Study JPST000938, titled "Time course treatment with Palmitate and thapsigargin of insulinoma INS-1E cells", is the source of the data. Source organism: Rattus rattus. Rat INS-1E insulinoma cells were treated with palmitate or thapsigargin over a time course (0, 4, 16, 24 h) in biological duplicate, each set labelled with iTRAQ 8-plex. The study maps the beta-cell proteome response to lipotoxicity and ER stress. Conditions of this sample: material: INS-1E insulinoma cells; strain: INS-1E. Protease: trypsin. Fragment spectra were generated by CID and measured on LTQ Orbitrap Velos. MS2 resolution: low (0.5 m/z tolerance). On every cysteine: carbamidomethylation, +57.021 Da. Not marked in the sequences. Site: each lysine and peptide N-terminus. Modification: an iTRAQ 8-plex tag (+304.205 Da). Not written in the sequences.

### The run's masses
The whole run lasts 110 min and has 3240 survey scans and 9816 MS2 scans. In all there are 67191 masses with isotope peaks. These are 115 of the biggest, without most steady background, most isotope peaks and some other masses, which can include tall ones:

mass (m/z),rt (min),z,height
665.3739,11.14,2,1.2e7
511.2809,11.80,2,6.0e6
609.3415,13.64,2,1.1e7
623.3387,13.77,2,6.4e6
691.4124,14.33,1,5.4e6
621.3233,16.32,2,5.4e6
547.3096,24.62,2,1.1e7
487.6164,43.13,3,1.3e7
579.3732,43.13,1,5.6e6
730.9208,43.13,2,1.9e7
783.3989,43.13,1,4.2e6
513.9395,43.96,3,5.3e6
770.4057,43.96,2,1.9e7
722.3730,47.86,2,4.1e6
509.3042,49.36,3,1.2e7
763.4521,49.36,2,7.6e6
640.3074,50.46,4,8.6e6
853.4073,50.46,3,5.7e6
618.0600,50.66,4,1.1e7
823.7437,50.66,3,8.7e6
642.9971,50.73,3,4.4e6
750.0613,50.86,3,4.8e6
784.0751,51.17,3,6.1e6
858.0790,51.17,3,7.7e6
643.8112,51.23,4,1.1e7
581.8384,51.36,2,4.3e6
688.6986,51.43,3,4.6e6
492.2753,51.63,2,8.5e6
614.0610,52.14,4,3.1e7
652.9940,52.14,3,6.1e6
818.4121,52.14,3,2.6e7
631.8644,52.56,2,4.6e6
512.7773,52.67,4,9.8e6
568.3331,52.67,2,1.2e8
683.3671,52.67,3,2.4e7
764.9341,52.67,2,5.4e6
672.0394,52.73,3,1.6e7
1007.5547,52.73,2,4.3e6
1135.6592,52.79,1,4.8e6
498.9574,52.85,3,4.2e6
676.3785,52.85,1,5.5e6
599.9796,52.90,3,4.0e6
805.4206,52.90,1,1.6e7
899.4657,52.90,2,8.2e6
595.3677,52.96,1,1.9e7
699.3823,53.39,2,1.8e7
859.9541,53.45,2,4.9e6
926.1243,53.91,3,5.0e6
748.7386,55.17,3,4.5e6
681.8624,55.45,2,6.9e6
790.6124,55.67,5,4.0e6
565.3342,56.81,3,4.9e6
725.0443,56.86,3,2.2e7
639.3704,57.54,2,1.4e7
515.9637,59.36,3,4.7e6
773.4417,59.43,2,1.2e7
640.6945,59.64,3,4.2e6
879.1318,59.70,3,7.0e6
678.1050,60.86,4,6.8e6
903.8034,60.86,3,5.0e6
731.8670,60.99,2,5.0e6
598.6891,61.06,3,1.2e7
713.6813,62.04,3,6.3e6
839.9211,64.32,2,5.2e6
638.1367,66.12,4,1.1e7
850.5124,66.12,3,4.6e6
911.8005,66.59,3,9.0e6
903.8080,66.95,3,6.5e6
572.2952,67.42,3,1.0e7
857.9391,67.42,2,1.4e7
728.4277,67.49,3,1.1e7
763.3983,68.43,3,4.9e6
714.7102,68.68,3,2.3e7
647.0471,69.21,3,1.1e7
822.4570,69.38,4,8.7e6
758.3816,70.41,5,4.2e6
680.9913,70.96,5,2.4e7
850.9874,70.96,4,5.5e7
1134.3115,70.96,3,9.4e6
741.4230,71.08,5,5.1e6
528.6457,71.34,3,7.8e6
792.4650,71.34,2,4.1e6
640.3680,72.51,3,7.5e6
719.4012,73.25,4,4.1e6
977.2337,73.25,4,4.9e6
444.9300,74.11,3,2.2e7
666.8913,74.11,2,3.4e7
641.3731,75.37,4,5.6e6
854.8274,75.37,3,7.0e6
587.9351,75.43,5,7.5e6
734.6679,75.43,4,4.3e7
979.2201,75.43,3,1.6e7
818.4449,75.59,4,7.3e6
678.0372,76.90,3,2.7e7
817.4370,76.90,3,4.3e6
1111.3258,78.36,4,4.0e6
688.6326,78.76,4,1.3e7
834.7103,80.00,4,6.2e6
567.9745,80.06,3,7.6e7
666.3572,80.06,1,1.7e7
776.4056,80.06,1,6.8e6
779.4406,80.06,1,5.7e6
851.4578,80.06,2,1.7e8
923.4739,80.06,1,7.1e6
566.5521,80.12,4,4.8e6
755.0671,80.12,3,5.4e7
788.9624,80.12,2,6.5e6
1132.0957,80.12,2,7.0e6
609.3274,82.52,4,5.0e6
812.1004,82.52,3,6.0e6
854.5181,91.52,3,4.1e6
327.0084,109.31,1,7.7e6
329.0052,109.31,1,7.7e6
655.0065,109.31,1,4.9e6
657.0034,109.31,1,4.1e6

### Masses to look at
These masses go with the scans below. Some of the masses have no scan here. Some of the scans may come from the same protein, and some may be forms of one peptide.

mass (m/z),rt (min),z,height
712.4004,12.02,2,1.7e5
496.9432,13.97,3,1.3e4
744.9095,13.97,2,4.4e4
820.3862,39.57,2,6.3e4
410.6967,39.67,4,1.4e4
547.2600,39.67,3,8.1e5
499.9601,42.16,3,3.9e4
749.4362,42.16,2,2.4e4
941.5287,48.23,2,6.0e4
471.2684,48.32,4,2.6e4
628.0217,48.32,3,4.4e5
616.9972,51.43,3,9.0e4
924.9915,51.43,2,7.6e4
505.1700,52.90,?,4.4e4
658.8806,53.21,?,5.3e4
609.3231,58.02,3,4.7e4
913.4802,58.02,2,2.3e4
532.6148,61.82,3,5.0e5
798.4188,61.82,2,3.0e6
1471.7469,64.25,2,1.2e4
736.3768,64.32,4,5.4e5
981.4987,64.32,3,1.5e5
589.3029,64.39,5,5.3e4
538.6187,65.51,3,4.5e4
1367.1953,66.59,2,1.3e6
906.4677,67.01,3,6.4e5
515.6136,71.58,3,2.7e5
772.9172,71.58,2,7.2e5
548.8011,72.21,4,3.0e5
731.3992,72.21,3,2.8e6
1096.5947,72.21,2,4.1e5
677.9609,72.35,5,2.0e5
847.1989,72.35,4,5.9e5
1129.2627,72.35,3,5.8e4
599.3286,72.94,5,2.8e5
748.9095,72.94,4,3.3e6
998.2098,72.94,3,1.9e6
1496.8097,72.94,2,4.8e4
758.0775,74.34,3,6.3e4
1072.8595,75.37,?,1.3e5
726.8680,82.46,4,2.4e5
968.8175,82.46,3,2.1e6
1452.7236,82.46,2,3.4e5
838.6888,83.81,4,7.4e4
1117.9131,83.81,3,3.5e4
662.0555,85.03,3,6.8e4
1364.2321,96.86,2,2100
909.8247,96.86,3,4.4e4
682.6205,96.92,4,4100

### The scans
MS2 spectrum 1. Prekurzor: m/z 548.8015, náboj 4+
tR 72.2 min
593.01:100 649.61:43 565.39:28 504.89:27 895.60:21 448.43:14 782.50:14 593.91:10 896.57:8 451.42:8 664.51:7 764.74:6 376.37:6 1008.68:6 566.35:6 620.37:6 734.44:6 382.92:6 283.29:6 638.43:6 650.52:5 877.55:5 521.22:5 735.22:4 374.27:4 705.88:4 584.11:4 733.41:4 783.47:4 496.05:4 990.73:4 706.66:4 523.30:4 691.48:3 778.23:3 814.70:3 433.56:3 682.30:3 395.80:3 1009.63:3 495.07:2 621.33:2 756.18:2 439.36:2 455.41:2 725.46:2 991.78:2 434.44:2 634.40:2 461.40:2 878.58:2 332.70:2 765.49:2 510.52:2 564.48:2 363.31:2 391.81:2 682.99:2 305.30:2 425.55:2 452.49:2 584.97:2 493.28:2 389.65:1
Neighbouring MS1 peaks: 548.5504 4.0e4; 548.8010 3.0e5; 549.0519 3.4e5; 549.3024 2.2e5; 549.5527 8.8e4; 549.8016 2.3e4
Best candidate: AFDSGIIPM(+15.99)EFVNK [very high, 99%]
Protein: ATP-citrate synthase (Acly, P16638, Rattus norvegicus)
Identified fragments: y1 (451.42), y2 (565.39), y3 (664.51), y7^2+ (593.01), y8^2+ (649.61), b1 (376.37), b3 (638.43), b4 (725.46), b5 (782.50), b6 (895.60), b6^2+ (448.43), b7 (1008.68), b7^2+ (504.89), b10^2+ (691.48), b6-H2O (877.55), y1 iso1 (452.49), y2 iso1 (566.35), b5 iso1 (783.47), b6-H2O iso1 (878.58), b6 iso1 (896.57), b7 iso1 (1009.63)

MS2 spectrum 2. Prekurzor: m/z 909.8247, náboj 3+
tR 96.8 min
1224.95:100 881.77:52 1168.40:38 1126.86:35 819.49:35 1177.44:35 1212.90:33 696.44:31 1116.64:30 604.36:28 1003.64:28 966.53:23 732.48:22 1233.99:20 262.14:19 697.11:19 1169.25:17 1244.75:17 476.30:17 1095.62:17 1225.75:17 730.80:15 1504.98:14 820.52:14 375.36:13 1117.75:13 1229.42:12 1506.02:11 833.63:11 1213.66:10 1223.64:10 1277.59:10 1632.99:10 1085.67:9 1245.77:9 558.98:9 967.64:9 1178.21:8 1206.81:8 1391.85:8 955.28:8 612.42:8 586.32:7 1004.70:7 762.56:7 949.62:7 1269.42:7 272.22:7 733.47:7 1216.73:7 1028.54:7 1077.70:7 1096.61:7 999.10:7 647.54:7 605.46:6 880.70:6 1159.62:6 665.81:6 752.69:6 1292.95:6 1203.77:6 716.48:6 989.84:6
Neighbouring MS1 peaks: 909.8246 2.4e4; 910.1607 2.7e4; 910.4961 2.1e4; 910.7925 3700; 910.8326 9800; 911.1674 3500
Best candidate: SLAADAGLLQFLQEFSQQTISR [very high, 99%]
Protein: WASH complex subunit 2C (Washc2c, A0ABK0M8B0, Rattus norvegicus)
Identified fragments: y2 (262.14), y3 (375.36), y4 (476.30), y5 (604.36), y6 (732.48), y7 (819.49), y8 (966.53), y9 (1095.62), y10 (1223.64), y10^2+ (612.42), b4 (647.54), b5 (762.56), b6 (833.63), b8 (1003.64), b9 (1116.64), b9^2+ (558.98), b10 (1244.75), b11 (1391.85), b11^2+ (696.44), b12 (1504.98), b13 (1632.99), b14^2+ (881.77), b15^2+ (955.28), b18^2+ (1126.86), b19^2+ (1177.44), b20^2+ (1233.99), b21^2+ (1277.59), y5-H2O (586.32), y9-H2O (1077.70), y21-H2O^2+ (1159.62), b20-H2O^2+ (1224.95), a10 (1216.73), b19-H2O^2+ or y21^2+ (1168.40), y5 iso1 (605.46), y7 iso1 (820.52), y8 iso1 (967.64), b8 iso1 (1004.70), y9 iso1 (1096.61), b9 iso1 (1117.75), b10 iso1 (1245.77), b12 iso1 (1506.02)

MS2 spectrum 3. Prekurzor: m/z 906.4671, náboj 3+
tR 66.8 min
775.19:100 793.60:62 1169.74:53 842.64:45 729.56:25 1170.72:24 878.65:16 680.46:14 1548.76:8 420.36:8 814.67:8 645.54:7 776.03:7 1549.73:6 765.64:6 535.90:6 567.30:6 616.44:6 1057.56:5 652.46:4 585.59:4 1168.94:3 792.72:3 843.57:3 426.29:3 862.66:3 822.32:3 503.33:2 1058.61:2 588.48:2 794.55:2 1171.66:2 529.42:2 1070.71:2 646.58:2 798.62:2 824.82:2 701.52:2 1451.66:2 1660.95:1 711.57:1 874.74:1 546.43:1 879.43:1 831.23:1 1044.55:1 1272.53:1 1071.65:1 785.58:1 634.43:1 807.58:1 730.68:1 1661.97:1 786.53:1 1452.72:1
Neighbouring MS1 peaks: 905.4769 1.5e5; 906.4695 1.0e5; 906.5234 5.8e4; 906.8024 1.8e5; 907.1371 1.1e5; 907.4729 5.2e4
Best candidate: GAIVPAQEVPPPTVPMDYSW(+31.99)AR [very low, 25%]; else GAIVPAQEVPPPTVPM(+31.99)DYSWAR [very low, 15%]; else something unlisted [low, 60%]
Same sequence; the site is what is uncertain.
Protein: ATP-citrate synthase (Acly, P16638, Rattus norvegicus), if the peptide is right
Identified fragments for the first candidate: y8 (1057.56), y13 (1548.76), y13^2+ (775.19), b3 (546.43), b4 (645.54), b8 (1070.71), b8^2+ (535.90), b9 (1169.74), b14-H2O^2+ (822.32), b4 iso1 (646.58), y8 iso1 (1058.61), b8 iso1 (1071.65), b9 iso1 (1170.72), y13 iso1 (1549.73)

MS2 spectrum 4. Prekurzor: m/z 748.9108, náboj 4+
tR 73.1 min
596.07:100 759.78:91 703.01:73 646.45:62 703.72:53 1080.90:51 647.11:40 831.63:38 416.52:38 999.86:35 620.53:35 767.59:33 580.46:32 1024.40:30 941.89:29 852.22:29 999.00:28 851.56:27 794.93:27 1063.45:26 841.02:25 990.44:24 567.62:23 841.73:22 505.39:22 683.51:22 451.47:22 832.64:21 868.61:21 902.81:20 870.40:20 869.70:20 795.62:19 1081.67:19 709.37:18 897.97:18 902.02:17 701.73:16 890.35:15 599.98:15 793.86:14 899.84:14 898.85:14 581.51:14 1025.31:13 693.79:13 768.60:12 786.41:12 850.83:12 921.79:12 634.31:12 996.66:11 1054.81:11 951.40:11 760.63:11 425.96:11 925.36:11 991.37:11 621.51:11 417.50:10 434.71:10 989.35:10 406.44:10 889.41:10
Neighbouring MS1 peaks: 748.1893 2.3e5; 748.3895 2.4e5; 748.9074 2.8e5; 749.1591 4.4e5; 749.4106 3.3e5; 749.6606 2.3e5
Best candidate: TVDFTQDSNYLLTGGQDKLLR [very high, 99%]
Protein: Serine-threonine kinase receptor-associated protein (Strap, Q5XIG8, Rattus norvegicus)
Identified fragments: y8^2+ (596.07), y9^2+ (646.45), y10^2+ (703.01), y11^2+ (759.78), y14^2+ (941.89), y16^2+ (1063.45), b1 (406.44), b2 (505.39), b3 (620.53), b4 (767.59), b5 (868.61), b6 (996.66), b11^2+ (794.93), b12^2+ (851.56), b13^2+ (902.02), b17^2+ (1080.90), b3 iso1 (621.51), b4 iso1 (768.60)

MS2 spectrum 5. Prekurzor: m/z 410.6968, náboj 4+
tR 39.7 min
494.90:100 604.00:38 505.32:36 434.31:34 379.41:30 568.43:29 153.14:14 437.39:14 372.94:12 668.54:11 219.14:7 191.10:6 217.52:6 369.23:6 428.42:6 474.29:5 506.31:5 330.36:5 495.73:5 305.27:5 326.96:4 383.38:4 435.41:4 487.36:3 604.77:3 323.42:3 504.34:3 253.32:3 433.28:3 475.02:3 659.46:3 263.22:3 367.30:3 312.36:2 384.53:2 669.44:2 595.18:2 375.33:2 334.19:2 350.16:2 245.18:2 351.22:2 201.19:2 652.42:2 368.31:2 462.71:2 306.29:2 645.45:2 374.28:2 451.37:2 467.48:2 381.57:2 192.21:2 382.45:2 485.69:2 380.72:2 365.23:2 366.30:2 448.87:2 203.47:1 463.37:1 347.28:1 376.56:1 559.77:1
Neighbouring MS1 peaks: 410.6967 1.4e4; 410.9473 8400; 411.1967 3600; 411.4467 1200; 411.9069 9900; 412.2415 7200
Best candidate: EAFDEVDM(+15.99)AHR [very high, 99%]
Protein: ADP-ribosylhydrolase ARH3 (Adprs, F7FP45, Rattus norvegicus)
Identified fragments: y2 (312.36), y3 (383.38), y6^2+ (372.94), y7^2+ (437.39), y8^2+ (494.90), y9^2+ (568.43), y9^3+ (379.41), y10^2+ (604.00), b1 (434.31), b2 (505.32), b3 (652.42), b2-H2O (487.36), b1 iso1 (435.41), b2 iso1 (506.31)

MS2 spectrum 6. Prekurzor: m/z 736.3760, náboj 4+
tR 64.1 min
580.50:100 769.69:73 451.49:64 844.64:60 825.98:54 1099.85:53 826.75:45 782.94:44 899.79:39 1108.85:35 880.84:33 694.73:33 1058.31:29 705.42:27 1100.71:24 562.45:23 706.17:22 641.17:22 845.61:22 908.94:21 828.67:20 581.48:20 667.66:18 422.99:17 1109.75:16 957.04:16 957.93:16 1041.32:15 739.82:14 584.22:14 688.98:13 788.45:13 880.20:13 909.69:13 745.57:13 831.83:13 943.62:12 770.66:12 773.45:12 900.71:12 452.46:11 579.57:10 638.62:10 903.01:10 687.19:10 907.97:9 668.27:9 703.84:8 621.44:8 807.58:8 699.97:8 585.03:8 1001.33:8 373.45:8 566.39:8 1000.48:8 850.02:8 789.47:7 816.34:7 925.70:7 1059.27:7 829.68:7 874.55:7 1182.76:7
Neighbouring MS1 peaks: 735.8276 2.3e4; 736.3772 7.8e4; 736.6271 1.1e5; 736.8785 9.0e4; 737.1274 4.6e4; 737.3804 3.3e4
Best candidate: TTTHVPPELEQIM(+15.99)DSDTFEK [very high, 99%]
Protein: CAAX prenyl protease (Zmpste24, A6IS04, Rattus norvegicus)
Identified fragments: y1 (451.49), y2 (580.50), y4 (828.67), y5 (943.62), y16^2+ (1099.85), b4 (745.57), b4^2+ (373.45), b5 (844.64), b5^2+ (422.99), b9^2+ (641.17), b10^2+ (705.42), b11^2+ (769.69), b12^2+ (825.98), b13^2+ (899.79), b14^2+ (957.04), b15^2+ (1000.48), b16^2+ (1058.31), b17^2+ (1108.85), y2-H2O (562.45), y5-H2O (925.70), y1 iso1 (452.46), y2 iso1 (581.48), y4 iso1 (829.68), b5 iso1 (845.61)

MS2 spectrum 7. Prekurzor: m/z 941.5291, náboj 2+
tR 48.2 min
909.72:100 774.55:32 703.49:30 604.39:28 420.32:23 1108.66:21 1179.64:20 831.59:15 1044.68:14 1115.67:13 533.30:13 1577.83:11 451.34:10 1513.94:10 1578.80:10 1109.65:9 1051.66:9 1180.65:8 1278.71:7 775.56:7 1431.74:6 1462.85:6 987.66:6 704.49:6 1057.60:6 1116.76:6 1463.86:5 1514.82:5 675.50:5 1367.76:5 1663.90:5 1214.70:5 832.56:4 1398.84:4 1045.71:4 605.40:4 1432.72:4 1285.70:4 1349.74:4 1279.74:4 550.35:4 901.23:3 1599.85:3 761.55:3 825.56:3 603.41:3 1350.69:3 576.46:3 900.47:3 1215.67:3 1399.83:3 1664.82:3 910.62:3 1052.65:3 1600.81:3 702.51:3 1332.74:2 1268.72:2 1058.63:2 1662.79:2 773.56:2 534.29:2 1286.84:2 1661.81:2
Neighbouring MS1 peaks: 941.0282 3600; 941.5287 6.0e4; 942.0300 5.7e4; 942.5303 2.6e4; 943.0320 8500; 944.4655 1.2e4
Best candidate: DLAVAGPEM(+15.99)QVK [very high, 99%]
Protein: Major vault protein (Mvp, Q62667, Rattus norvegicus)
Identified fragments: y1 (451.34), y2 (550.35), y4 (825.56), y6 (1051.66), y7 (1108.66), y8 (1179.64), y9 (1278.71), y10 (1349.74), y11 (1462.85), b1 (420.32), b2 (533.30), b3 (604.39), b4 (703.49), b5 (774.55), b6 (831.59), b8 (1057.60), b11 (1431.74), a3 (576.46), b2 iso1 (534.29), b3 iso1 (605.40), b4 iso1 (704.49), b5 iso1 (775.56), b6 iso1 (832.56), y6 iso1 (1052.65), b8 iso1 (1058.63), y7 iso1 (1109.65), y8 iso1 (1180.65), y9 iso1 (1279.74), y10 iso1 (1350.69), b11 iso1 (1432.72), y11 iso1 (1463.86)

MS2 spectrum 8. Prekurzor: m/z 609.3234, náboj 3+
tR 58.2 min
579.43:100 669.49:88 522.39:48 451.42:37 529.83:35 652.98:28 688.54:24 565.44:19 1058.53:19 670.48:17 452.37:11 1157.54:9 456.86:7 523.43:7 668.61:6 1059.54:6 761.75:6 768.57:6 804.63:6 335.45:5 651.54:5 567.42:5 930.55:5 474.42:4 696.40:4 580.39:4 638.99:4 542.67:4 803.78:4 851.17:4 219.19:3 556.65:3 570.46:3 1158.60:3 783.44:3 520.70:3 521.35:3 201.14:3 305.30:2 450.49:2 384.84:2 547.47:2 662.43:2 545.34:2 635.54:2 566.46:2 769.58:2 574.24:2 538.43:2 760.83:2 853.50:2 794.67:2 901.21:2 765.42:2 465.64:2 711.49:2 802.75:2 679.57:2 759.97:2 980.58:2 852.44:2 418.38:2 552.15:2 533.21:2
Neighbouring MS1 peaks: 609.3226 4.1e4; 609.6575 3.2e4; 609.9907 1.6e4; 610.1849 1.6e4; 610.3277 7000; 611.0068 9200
Best candidate: FDESM(+15.99)QVFAK [very high, 99%]
Protein: VPS39 subunit of HOPS complex (Vps39, A0A0G2KA50, Rattus norvegicus)
Identified fragments: y1 (451.42), y2 (522.39), y3 (669.49), y4 (768.57), y4^2+ (384.84), b2 (567.42), b3 (696.40), b4 (783.44), b5 (930.55), b6 (1058.53), b6^2+ (529.83), b7 (1157.54), b7^2+ (579.43), b8^2+ (652.98), b9^2+ (688.54), y3-H2O (651.54), b5-H2O^2+ (456.86), y2 iso1 (523.43), y3 iso1 (670.48), y4 iso1 (769.58), b6 iso1 (1059.54), b7 iso1 (1158.60)

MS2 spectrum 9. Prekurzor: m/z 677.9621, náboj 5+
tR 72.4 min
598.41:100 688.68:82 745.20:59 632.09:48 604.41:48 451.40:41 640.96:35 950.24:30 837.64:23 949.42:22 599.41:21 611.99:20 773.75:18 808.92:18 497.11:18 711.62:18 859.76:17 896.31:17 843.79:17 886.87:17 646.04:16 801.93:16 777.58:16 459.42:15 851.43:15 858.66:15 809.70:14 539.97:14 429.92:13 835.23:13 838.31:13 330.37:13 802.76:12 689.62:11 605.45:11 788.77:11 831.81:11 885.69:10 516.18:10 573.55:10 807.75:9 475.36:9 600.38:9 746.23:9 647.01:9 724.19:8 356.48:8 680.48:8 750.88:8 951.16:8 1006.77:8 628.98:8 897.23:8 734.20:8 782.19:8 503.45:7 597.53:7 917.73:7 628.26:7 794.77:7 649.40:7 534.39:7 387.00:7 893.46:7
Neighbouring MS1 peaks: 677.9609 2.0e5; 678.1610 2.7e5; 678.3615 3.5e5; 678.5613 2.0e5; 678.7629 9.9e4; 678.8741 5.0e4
Best candidate: GLEPEKIIGATDSCGDLM(+31.99)FLM(+15.99)K [high, 85%]; else something unlisted [very low, 15%]
Protein: Cbx5 protein (Cbx5, B2RYU7, Rattus norvegicus)
Identified fragments: y1 (451.40), y2 (598.41), y3 (711.62), y3^2+ (356.48), y4 (858.66), y4^2+ (429.92), y9^2+ (734.20), y10^2+ (777.58), y11^2+ (835.23), y12^2+ (885.69), y14^2+ (949.42), b2 (475.36), b3 (604.41), b6^2+ (632.09), b7^2+ (688.68), b8^2+ (745.20), b9^2+ (773.75), b11^2+ (859.76), y2 iso1 (599.41), b3 iso1 (605.45)

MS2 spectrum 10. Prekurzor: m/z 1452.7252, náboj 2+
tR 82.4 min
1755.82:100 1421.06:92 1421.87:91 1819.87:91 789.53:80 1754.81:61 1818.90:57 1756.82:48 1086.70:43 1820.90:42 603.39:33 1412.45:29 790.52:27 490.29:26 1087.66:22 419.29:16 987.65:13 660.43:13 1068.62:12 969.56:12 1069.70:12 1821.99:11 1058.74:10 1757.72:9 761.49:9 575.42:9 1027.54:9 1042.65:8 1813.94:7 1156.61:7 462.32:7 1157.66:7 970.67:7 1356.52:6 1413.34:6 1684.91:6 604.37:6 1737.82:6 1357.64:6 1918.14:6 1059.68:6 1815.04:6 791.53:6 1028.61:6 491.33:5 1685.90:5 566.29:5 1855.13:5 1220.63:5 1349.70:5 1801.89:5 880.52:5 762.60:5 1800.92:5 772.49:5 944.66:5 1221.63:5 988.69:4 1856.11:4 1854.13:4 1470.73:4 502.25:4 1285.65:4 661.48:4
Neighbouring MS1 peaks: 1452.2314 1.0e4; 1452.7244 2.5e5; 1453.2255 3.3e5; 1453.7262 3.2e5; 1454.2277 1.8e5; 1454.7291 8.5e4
Best candidate: NAIGEPTVPSTLAEEFTYNPFM(+15.99)R [very high, 99%]
Protein: Hydroxyacylglutathione hydrolase, mitochondrial (Hagh, O35952, Rattus norvegicus)
Identified fragments: y4 (566.29), y7 (944.66), y9 (1220.63), y10 (1349.70), y15 (1818.90), b1 (419.29), b2 (490.29), b3 (603.39), b4 (660.43), b5 (789.53), b7 (987.65), b8 (1086.70), b14 (1684.91), b15 (1813.94), y15-H2O (1800.92), b5-NH3 (772.49), b7-H2O (969.56), b8-H2O (1068.62), a2 (462.32), a3 (575.42), a5 (761.49), y18^2+ or a8 (1058.74), b2 iso1 (491.33), b3 iso1 (604.37), b4 iso1 (661.48), b5 iso1 (790.52), b7 iso1 (988.69), b8 iso1 (1087.66), y9 iso1 (1221.63), b14 iso1 (1685.90), b15 iso1 (1815.04)

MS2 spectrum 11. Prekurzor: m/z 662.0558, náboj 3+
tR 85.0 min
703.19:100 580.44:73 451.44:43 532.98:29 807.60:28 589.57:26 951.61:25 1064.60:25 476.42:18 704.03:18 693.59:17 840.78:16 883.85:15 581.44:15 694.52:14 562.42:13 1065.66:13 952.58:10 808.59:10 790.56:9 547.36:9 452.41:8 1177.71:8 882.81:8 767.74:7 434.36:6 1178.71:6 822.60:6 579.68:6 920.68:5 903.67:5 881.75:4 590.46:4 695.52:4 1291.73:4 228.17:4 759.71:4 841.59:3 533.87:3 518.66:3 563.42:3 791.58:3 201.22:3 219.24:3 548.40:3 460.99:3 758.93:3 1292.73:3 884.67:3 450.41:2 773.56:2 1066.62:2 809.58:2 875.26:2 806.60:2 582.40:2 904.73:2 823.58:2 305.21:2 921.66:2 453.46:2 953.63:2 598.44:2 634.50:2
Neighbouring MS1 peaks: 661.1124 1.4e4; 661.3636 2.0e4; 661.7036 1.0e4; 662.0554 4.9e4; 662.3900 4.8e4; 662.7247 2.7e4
Best candidate: ELFQELLNLEK [very high, 99%]
Protein: DIRAS family GTPase 2 (Diras2, A0A8I5ZKR8, Rattus norvegicus)
Identified fragments: y1 (451.44), y2 (580.44), y3 (693.59), y4 (807.60), y5 (920.68), y5^2+ (460.99), b2 (547.36), b4 (822.60), b5 (951.61), b5^2+ (476.42), b6 (1064.60), b6^2+ (532.98), b7 (1177.71), b7^2+ (589.57), b8 (1291.73), b9^2+ (703.19), y2-H2O (562.42), y4-NH3 (790.56), y5-NH3 (903.67), y1 iso1 (452.41), b2 iso1 (548.40), y2 iso1 (581.44), y4-NH3 iso1 (791.58), y4 iso1 (808.59), b4 iso1 (823.58), y5-NH3 iso1 (904.73), y5 iso1 (921.66), b5 iso1 (952.58), b6 iso1 (1065.66), b7 iso1 (1178.71), b8 iso1 (1292.73)

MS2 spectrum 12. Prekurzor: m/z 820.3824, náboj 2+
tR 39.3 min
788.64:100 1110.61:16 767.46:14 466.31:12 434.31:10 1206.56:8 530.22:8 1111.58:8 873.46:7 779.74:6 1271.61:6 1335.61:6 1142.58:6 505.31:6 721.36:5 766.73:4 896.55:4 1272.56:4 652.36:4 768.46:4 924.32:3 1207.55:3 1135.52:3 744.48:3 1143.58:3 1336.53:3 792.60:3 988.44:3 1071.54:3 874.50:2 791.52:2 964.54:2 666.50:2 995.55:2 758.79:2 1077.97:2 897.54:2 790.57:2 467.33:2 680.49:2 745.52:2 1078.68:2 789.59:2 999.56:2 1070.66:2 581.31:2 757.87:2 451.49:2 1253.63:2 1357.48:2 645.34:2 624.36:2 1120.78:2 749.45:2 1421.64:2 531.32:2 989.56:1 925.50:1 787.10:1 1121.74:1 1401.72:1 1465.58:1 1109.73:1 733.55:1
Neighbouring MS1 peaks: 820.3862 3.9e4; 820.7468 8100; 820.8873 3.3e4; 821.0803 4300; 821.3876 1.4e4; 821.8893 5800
The same neutral mass as scan 5, in a different charge state and at about the same time. Recurring here: that scan's b1, b2 and b3.
Best candidate: EAFDEVDM(+15.99)AHR [very high, 99%]
Protein: ADP-ribosylhydrolase ARH3 (Adprs, F7FP45, Rattus norvegicus)
Identified fragments: y4 (530.22), y6 (744.48), y7 (873.46), y8 (988.44), y9 (1135.52), y10 (1206.56), b1 (434.31), b2 (505.31), b3 (652.36), b4 (767.46), b5 (896.55), b6 (995.55), b7 (1110.61), y4 iso1 (531.32), b4 iso1 (768.46), y7 iso1 (874.50), b5 iso1 (897.54), y8 iso1 (989.56), b7 iso1 (1111.58), y10 iso1 (1207.55)

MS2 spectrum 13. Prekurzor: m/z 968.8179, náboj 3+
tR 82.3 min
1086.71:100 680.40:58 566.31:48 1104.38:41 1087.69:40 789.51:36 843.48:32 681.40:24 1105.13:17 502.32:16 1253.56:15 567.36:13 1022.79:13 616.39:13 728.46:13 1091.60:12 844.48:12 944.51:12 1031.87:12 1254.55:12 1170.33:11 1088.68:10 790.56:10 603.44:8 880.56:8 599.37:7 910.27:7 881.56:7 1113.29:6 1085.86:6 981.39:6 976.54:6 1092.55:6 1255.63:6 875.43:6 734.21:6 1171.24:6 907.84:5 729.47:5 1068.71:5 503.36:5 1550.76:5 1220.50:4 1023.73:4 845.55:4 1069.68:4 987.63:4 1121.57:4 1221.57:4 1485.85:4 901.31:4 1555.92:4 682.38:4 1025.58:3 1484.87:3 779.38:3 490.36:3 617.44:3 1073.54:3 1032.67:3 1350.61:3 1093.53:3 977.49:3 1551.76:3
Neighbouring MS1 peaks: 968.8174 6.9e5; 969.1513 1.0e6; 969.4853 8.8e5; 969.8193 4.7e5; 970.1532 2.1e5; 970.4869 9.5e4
The same neutral mass as scan 10, at another charge and at about the same time. The peaks in common include scan 10's b2, b3, b5, b7, b8, y4, y7 and y9.
Best candidate: NAIGEPTVPSTLAEEFTYNPFM(+15.99)R [very high, 99%]
Protein: Hydroxyacylglutathione hydrolase, mitochondrial (Hagh, O35952, Rattus norvegicus)
Identified fragments: y4 (566.31), y5 (680.40), y6 (843.48), y7 (944.51), y8 (1091.60), y9 (1220.50), b2 (490.36), b3 (603.44), b5 (789.51), b7 (987.63), b8 (1086.71), b12 (1484.87), b13 (1555.92), b17^2+ (1031.87), b18^2+ (1113.29), b19^2+ (1170.33), y8-H2O (1073.54), b8-H2O (1068.71), b17-H2O^2+ (1022.79), b18-H2O^2+ (1104.38), y4 iso1 (567.36), y5 iso1 (681.40), b5 iso1 (790.56), y6 iso1 (844.48), b8 iso1 (1087.69), y8 iso1 (1092.55), y9 iso1 (1221.57), b12 iso1 (1485.85)

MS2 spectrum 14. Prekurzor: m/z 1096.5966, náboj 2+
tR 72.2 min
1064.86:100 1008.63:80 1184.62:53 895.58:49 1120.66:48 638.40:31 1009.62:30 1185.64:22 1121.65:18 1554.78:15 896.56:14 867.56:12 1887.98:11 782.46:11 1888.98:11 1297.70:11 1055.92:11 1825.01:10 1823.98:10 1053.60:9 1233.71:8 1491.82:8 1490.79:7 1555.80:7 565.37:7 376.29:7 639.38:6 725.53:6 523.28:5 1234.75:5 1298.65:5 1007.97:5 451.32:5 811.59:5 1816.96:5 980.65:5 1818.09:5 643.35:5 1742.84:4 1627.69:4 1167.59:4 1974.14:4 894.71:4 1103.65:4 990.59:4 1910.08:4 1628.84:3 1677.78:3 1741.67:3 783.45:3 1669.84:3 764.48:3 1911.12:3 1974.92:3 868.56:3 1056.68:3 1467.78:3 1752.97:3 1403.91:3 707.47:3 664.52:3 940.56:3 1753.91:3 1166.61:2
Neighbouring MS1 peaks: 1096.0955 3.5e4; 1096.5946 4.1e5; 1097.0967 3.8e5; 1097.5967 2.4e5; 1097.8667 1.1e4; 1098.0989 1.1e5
The same neutral mass as scan 1, at another charge and at about the same time. The peaks in common include that scan's b1, b3, b5, b6, b7, y1, y2 and y3.
Best candidate: AFDSGIIPM(+15.99)EFVNK [very high, 99%]
Protein: ATP-citrate synthase (Acly, P16638, Rattus norvegicus)
Identified fragments: y1 (451.32), y2 (565.37), y3 (664.52), y4 (811.59), y5 (940.56), y7 (1184.62), y8 (1297.70), y10 (1467.78), y11 (1554.78), y12 (1669.84), y13 (1816.96), b1 (376.29), b2 (523.28), b3 (638.40), b5 (782.46), b6 (895.58), b7 (1008.63), y7-H2O (1166.61), y7-NH3 (1167.59), b4-H2O (707.47), b5-H2O (764.48), b7-H2O (990.59), a6 (867.56), a7 (980.65), b3 iso1 (639.38), b5 iso1 (783.45), b6 iso1 (896.56), b7 iso1 (1009.62), y7 iso1 (1185.64), y8 iso1 (1298.65), y11 iso1 (1555.80), y13 iso1 (1818.09)

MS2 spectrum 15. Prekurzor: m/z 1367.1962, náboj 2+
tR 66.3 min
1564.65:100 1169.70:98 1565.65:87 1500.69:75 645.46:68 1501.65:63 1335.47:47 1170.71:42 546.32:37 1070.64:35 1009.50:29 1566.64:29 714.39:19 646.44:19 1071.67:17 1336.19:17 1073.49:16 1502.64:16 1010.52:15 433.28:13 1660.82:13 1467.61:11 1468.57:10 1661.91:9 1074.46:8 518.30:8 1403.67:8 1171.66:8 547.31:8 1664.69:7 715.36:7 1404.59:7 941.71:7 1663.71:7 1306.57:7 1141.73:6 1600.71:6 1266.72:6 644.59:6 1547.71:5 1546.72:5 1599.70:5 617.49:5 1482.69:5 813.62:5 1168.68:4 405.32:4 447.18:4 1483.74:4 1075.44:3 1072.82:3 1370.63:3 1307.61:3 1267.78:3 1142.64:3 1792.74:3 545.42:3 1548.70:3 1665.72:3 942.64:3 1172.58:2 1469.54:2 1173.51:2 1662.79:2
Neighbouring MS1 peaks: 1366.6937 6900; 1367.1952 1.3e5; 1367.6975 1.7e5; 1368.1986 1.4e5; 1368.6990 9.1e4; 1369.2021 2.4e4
Best candidate: GAIVPAQEVPPPTVPM(+15.99)DYSW(+31.99)AR [moderate, 70%]; else GAIVPAQEVPPPTVP(+15.99)MDYSW(+31.99)AR [very low, 15%]; else something unlisted [very low, 15%]
Same sequence; the site is what is uncertain.
Protein: ATP-citrate synthase (Acly, P16638, Rattus norvegicus)
Identified fragments for the first candidate: y5 (714.39), y8 (1073.49), y11 (1370.63), y12 (1467.61), y13 (1564.65), y14 (1663.71), y15 (1792.74), b2 (433.28), b3 (546.32), b4 (645.46), b6 (813.62), b7 (941.71), b8 (1070.64), b9 (1169.70), b10 (1266.72), b14 (1660.82), y3-NH3 (447.18), y13-H2O (1546.72), a2 (405.32), a3 (518.30), a4 (617.49), a9 (1141.73), b3 iso1 (547.31), b4 iso1 (646.44), y5 iso1 (715.36), b7 iso1 (942.64), b8 iso1 (1071.67), y8 iso1 (1074.46), b9 iso1 (1170.71), b10 iso1 (1267.78), y12 iso1 (1468.57), y13 iso1 (1565.65), b14 iso1 (1661.91), y14 iso1 (1664.69)

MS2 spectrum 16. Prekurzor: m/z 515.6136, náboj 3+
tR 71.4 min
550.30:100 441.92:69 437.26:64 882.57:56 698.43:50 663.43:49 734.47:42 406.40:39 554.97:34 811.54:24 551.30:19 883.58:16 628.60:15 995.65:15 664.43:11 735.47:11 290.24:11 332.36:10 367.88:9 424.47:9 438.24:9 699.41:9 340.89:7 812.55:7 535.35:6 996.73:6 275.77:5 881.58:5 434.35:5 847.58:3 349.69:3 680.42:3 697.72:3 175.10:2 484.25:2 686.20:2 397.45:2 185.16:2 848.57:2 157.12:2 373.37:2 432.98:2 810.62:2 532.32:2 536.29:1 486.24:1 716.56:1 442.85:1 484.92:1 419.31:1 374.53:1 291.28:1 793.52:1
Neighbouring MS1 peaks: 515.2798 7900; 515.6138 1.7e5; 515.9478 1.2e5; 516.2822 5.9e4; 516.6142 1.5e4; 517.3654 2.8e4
Best candidate: ETYLAILM(+15.99)DR [very high, 99%]
Protein: Succinate--CoA ligase [GDP-forming] subunit beta, mitochondrial (Suclg2, A0A8I6AHY6, Rattus norvegicus)
Identified fragments: y1 (175.10), y2 (290.24), y3 (437.26), y4 (550.30), y4^2+ (275.77), y5 (663.43), y5^2+ (332.36), y6 (734.47), y6^2+ (367.88), y7 (847.58), y7^2+ (424.47), b1 (434.35), b2 (535.35), b3 (698.43), b4 (811.54), b5 (882.57), b5^2+ (441.92), b6 (995.65), b7^2+ (554.97), b8^2+ (628.60), b9^2+ (686.20), b3-H2O (680.42), a1 (406.40), y3 iso1 (438.24), b2 iso1 (536.29), y4 iso1 (551.30), y5 iso1 (664.43), b3 iso1 (699.41), y6 iso1 (735.47), b4 iso1 (812.55), y7 iso1 (848.57), b5 iso1 (883.58), b6 iso1 (996.73)

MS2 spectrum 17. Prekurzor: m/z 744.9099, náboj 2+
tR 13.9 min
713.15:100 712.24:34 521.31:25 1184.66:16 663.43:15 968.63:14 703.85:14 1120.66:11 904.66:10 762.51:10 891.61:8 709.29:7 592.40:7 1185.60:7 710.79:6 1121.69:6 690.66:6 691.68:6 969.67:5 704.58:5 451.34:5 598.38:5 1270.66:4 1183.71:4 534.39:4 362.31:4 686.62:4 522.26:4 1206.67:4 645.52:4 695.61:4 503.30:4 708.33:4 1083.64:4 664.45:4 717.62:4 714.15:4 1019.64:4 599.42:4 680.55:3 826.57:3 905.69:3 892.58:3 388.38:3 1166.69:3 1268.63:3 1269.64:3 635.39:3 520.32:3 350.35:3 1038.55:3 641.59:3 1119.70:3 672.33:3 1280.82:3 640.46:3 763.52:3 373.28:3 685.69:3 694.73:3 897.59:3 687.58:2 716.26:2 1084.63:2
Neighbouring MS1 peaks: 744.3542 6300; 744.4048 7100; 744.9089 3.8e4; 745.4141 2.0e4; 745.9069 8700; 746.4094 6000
Best candidate: TDAAVEM(+15.99)K [very high, 99%]
Protein: Drebrin (Dbn1, Q07266, Rattus norvegicus)
Identified fragments: y1 (451.34), y2 (598.38), y4 (826.57), y5 (897.59), y6 (968.63), y7 (1083.64), b2 (521.31), b3 (592.40), b4 (663.43), b5 (762.51), b6 (891.61), b7 (1038.55), b2-H2O (503.30), a4 (635.39), b2 iso1 (522.26), b4 iso1 (664.45), b5 iso1 (763.52), b6 iso1 (892.58), y6 iso1 (969.67), y7 iso1 (1084.63)

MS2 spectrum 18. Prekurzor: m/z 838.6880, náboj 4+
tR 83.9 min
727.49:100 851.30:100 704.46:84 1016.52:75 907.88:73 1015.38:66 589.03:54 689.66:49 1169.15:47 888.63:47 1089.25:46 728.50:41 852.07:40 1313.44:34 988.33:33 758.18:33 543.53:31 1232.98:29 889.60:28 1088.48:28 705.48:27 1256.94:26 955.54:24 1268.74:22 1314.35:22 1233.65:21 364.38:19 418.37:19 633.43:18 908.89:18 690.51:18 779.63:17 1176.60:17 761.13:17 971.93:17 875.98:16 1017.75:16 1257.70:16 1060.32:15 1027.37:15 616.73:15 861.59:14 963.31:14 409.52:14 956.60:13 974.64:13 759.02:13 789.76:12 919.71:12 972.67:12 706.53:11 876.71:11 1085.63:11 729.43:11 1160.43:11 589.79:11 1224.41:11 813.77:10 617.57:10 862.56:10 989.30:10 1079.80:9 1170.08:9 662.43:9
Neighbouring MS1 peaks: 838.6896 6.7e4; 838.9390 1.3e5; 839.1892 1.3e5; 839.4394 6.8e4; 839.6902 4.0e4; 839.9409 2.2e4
Best candidate: LGGTALAQCFSQLGEHPPDLDLPENLVR [very high, 99%]
Protein: Phosphoribosylformylglycinamidine synthase (Pfas, D4AB17, Rattus norvegicus)
Identified fragments: y6 (727.49), y6^2+ (364.38), y8 (955.54), y12^2+ (689.66), y13^2+ (758.18), y15^2+ (851.30), y16^2+ (907.88), y18^2+ (1015.38), y19^2+ (1088.48), b1 (418.37), b4 (633.43), b5 (704.46), b7 (888.63), b8 (1016.52), b9 (1176.60), b9^2+ (589.03), b15^2+ (919.71), b16^2+ (988.33), b21^2+ (1256.94), b22^2+ (1313.44), b5 iso1 (705.48), y6 iso1 (728.50), b7 iso1 (889.60), y8 iso1 (956.60)

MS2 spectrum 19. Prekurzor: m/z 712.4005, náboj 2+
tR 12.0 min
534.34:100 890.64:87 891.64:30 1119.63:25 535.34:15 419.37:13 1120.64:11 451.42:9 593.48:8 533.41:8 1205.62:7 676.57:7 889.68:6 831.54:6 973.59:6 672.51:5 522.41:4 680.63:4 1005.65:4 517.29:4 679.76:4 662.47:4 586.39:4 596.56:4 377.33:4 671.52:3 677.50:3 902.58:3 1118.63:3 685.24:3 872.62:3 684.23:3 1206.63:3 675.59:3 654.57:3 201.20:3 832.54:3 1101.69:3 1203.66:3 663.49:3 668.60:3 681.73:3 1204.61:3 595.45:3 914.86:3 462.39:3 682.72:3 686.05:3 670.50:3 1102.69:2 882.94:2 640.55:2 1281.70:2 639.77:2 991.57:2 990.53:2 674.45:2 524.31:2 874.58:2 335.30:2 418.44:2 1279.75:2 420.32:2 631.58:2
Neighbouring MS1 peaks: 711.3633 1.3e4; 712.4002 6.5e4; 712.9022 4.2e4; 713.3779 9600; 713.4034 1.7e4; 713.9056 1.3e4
Best candidate: NDPAEAAK [very high, 99%]
Protein: Major vault protein (Mvp, Q62667, Rattus norvegicus)
Identified fragments: y1 (451.42), y2 (522.41), y3 (593.48), y6 (890.64), y7 (1005.65), b1 (419.37), b2 (534.34), b5 (831.54), b6 (902.58), b7 (973.59), y6-H2O (872.62), b2-NH3 (517.29), a4 (674.45), a6 (874.58), b1 iso1 (420.32), b2 iso1 (535.34), b5 iso1 (832.54), y6 iso1 (891.64)

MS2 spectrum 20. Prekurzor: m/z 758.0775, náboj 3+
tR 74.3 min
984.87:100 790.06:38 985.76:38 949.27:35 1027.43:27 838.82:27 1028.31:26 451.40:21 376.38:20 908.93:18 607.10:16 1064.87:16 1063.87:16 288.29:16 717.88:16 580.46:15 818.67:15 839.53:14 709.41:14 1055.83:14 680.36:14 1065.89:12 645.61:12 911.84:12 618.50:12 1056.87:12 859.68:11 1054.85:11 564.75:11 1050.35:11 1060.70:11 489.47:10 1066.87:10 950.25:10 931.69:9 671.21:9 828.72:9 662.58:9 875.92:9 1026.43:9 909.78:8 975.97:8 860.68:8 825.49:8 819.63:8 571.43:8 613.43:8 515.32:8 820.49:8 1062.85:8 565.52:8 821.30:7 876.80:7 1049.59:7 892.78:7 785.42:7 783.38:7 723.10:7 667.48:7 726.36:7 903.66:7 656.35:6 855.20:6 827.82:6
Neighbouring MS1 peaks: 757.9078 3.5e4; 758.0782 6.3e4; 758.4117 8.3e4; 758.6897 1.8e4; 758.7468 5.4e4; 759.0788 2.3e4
Best candidate: ALEEALEAKEEFER [very high, 99%]
Protein: Myosin-10 (Myh10, Q9JLT0, Rattus norvegicus)
Identified fragments: y3 (451.40), y4 (580.46), y5 (709.41), y6^2+ (571.43), y7^2+ (607.10), y12^2+ (892.78), y13^2+ (949.27), b1 (376.38), b2 (489.47), b3 (618.50), b5 (818.67), b6 (931.69), b7 (1060.70), b11^2+ (911.84), b12^2+ (984.87), b13^2+ (1049.59), y8-H2O^2+ (662.58), b5 iso1 (819.63)

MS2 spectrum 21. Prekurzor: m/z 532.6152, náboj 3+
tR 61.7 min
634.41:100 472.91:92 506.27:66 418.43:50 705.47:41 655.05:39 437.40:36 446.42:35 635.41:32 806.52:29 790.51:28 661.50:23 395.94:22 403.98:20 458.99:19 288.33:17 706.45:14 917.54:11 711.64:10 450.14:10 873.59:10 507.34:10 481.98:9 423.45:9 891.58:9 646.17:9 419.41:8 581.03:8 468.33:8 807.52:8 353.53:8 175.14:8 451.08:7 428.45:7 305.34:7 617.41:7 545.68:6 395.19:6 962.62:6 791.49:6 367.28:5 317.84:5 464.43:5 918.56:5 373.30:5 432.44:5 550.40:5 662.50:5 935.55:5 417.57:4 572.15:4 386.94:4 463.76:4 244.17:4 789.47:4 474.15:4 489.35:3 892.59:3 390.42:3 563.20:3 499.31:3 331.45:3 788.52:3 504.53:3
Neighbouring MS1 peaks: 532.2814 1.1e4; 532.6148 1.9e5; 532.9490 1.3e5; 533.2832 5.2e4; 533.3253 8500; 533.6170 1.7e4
Best candidate: LDQETAQW(+31.99)LR [high, 90%]
Protein: Phosphoglucomutase 2 (Pgm2, F7FLB2, Rattus norvegicus)
Identified fragments: y1 (175.14), y2 (288.33), y3 (506.27), y4 (634.41), y4^2+ (317.84), y5 (705.47), y5^2+ (353.53), y6 (806.52), y6^2+ (403.98), y7 (935.55), y7^2+ (468.33), b1 (418.43), b3 (661.50), b4 (790.51), b5 (891.58), b5^2+ (446.42), b6 (962.62), b6^2+ (481.98), b8^2+ (655.05), b9^2+ (711.64), y3-NH3 (489.35), y4-NH3 (617.41), y6-H2O (788.52), y6-NH3 (789.47), y7-H2O (917.54), b5-H2O (873.59), b5-H2O^2+ (437.40), b6-H2O^2+ (472.91), b8-H2O^2+ (646.17), a1 (390.42), b1 iso1 (419.41), y3 iso1 (507.34), y4 iso1 (635.41), b3 iso1 (662.50), y5 iso1 (706.45), b4 iso1 (791.49), y6 iso1 (807.52), b5 iso1 (892.59)

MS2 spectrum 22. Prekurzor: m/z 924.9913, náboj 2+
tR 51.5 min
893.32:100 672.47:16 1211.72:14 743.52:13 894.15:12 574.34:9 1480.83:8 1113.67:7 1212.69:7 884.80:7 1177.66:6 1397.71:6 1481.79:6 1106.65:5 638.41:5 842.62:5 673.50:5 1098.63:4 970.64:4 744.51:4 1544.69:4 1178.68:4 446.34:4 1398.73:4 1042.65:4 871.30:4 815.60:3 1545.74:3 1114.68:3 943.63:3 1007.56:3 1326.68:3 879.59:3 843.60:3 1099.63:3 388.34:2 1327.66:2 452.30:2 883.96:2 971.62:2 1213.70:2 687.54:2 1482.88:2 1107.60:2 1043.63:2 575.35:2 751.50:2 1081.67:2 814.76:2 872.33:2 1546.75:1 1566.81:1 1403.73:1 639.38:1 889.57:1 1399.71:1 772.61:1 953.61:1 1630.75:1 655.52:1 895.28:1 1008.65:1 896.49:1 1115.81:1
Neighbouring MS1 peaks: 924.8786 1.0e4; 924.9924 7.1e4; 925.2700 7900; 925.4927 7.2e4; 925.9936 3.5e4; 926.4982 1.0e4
Best candidate: M(+15.99)ADLQQVAPEATVR [very high, 99%]
Protein: Divergent protein kinase domain 1B (Dipk1b, Q5FVL3, Rattus norvegicus)
Identified fragments: y4 (446.34), y6 (672.47), y7 (743.52), y8 (842.62), y9 (970.64), y10 (1098.63), y11 (1211.72), y12 (1326.68), y13 (1397.71), b1 (452.30), b3 (638.41), b4 (751.50), b5 (879.59), b6 (1007.56), b7 (1106.65), b8 (1177.66), b3 iso1 (639.38), y6 iso1 (673.50), y7 iso1 (744.51), y8 iso1 (843.60), y9 iso1 (971.62), b6 iso1 (1008.65), y10 iso1 (1099.63), b7 iso1 (1107.60), b8 iso1 (1178.68), y11 iso1 (1212.69), y12 iso1 (1327.66), y13 iso1 (1398.73)

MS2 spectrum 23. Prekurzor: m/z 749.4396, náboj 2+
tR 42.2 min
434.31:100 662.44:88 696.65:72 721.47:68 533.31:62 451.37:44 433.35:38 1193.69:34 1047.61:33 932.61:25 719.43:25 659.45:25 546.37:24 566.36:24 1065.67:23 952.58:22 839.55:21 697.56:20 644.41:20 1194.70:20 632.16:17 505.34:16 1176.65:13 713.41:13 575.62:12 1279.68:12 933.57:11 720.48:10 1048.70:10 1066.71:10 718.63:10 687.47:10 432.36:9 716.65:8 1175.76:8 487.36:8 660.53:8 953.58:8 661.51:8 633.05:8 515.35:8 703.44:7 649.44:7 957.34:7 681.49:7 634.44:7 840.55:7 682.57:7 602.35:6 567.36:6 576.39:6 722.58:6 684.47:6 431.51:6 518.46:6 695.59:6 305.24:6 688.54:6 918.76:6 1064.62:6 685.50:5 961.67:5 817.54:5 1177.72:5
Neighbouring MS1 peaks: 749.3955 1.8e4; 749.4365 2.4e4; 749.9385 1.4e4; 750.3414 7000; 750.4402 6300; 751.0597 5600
Best candidate: QILSADDK [very high, 98%]
Protein: Serine-threonine kinase receptor-associated protein (Strap, Q5XIG8, Rattus norvegicus)
Identified fragments: y1 (451.37), y2 (566.36), y3 (681.49), y5 (839.55), y6 (952.58), y7 (1065.67), y7^2+ (533.31), b1 (433.35), b2 (546.37), b3 (659.45), b5 (817.54), b6 (932.61), b7 (1047.61), y1-NH3 (434.31), a2 (518.46), y2 iso1 (567.36), b3 iso1 (660.53), y5 iso1 (840.55), b6 iso1 (933.57), y6 iso1 (953.58), b7 iso1 (1048.70), y7 iso1 (1066.71)

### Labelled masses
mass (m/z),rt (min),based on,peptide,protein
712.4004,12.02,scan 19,NDPAEAAK,Mvp
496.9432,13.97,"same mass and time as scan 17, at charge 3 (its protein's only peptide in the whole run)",TDAAVEM(+15.99)K,Dbn1 (rests on one peptide)
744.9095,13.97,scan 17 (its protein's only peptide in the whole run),TDAAVEM(+15.99)K,Dbn1 (rests on one peptide)
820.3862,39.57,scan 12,EAFDEVDM(+15.99)AHR,Adprs
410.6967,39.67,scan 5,EAFDEVDM(+15.99)AHR,Adprs
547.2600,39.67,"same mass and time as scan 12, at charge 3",EAFDEVDM(+15.99)AHR,Adprs
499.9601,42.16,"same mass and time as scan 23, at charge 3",QILSADDK,Strap
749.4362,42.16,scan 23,QILSADDK,Strap
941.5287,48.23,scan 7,DLAVAGPEM(+15.99)QVK,Mvp
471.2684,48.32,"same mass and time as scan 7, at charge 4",DLAVAGPEM(+15.99)QVK,Mvp
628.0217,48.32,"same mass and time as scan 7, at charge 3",DLAVAGPEM(+15.99)QVK,Mvp
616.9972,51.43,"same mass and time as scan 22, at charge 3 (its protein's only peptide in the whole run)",M(+15.99)ADLQQVAPEATVR,Dipk1b (rests on one peptide)
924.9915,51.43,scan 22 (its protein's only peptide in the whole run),M(+15.99)ADLQQVAPEATVR,Dipk1b (rests on one peptide)
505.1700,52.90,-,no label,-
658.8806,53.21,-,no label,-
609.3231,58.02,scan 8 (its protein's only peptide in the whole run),FDESM(+15.99)QVFAK,Vps39 (rests on one peptide)
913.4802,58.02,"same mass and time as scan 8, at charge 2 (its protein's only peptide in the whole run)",FDESM(+15.99)QVFAK,Vps39 (rests on one peptide)
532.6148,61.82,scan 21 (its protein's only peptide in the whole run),LDQETAQW(+31.99)LR,Pgm2 (rests on one peptide)
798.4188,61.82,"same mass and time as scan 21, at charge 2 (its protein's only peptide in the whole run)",LDQETAQW(+31.99)LR,Pgm2 (rests on one peptide)
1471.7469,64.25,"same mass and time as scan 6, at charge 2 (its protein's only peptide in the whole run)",TTTHVPPELEQIM(+15.99)DSDTFEK,Zmpste24 (rests on one peptide)
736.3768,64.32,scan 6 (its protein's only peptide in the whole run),TTTHVPPELEQIM(+15.99)DSDTFEK,Zmpste24 (rests on one peptide)
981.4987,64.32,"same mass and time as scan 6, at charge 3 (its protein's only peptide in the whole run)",TTTHVPPELEQIM(+15.99)DSDTFEK,Zmpste24 (rests on one peptide)
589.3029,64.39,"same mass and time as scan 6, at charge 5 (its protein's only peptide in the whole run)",TTTHVPPELEQIM(+15.99)DSDTFEK,Zmpste24 (rests on one peptide)
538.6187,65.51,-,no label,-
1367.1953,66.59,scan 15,GAIVPAQEVPPPTVPM(+15.99)DYSW(+31.99)AR (site uncertain),Acly
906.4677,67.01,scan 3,GAIVPAQEVPPPTVPMDYSW(+31.99)AR (only a guess),"Acly, if the peptide is right"
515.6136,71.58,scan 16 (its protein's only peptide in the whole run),ETYLAILM(+15.99)DR,Suclg2 (rests on one peptide)
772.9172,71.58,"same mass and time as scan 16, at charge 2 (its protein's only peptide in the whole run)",ETYLAILM(+15.99)DR,Suclg2 (rests on one peptide)
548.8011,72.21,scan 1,AFDSGIIPM(+15.99)EFVNK,Acly
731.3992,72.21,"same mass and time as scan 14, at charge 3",AFDSGIIPM(+15.99)EFVNK,Acly
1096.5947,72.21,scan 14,AFDSGIIPM(+15.99)EFVNK,Acly
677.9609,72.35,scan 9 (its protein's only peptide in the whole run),GLEPEKIIGATDSCGDLM(+31.99)FLM(+15.99)K,Cbx5 (rests on one peptide)
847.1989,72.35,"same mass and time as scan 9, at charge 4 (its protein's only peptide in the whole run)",GLEPEKIIGATDSCGDLM(+31.99)FLM(+15.99)K,Cbx5 (rests on one peptide)
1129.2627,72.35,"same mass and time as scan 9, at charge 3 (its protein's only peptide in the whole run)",GLEPEKIIGATDSCGDLM(+31.99)FLM(+15.99)K,Cbx5 (rests on one peptide)
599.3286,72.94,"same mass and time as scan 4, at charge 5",TVDFTQDSNYLLTGGQDKLLR,Strap
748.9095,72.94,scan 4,TVDFTQDSNYLLTGGQDKLLR,Strap
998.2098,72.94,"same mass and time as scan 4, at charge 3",TVDFTQDSNYLLTGGQDKLLR,Strap
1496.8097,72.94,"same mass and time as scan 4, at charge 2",TVDFTQDSNYLLTGGQDKLLR,Strap
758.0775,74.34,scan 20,ALEEALEAKEEFER,Myh10
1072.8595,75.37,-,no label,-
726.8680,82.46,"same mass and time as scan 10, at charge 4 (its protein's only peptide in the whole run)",NAIGEPTVPSTLAEEFTYNPFM(+15.99)R,Hagh (rests on one peptide)
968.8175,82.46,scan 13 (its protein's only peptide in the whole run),NAIGEPTVPSTLAEEFTYNPFM(+15.99)R,Hagh (rests on one peptide)
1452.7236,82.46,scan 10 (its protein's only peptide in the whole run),NAIGEPTVPSTLAEEFTYNPFM(+15.99)R,Hagh (rests on one peptide)
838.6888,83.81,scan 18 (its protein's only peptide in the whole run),LGGTALAQCFSQLGEHPPDLDLPENLVR,Pfas (rests on one peptide)
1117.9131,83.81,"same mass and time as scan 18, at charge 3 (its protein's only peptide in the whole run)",LGGTALAQCFSQLGEHPPDLDLPENLVR,Pfas (rests on one peptide)
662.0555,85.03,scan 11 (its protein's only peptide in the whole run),ELFQELLNLEK,Diras2 (rests on one peptide)
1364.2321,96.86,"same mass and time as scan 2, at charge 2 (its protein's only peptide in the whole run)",SLAADAGLLQFLQEFSQQTISR,Washc2c (rests on one peptide)
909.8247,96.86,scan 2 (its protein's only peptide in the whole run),SLAADAGLLQFLQEFSQQTISR,Washc2c (rests on one peptide)
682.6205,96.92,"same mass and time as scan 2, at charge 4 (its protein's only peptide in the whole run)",SLAADAGLLQFLQEFSQQTISR,Washc2c (rests on one peptide)

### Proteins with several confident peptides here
- Scans 1, 14 and 15: 2 peptides of ATP-citrate synthase (Acly, P16638, Rattus norvegicus). These scans cover residues 807-828 and 948-961 of its 1100 residues. Scan 3 may belong here too.
- Scans 4 and 23: 2 peptides of Serine-threonine kinase receptor-associated protein (Strap, Q5XIG8, Rattus norvegicus). These scans cover residues 105-125 and 157-164 of its 350 residues.
- Scans 7 and 19: 2 peptides of Major vault protein (Mvp, Q62667, Rattus norvegicus). These scans cover residues 553-560 and 809-820 of its 861 residues.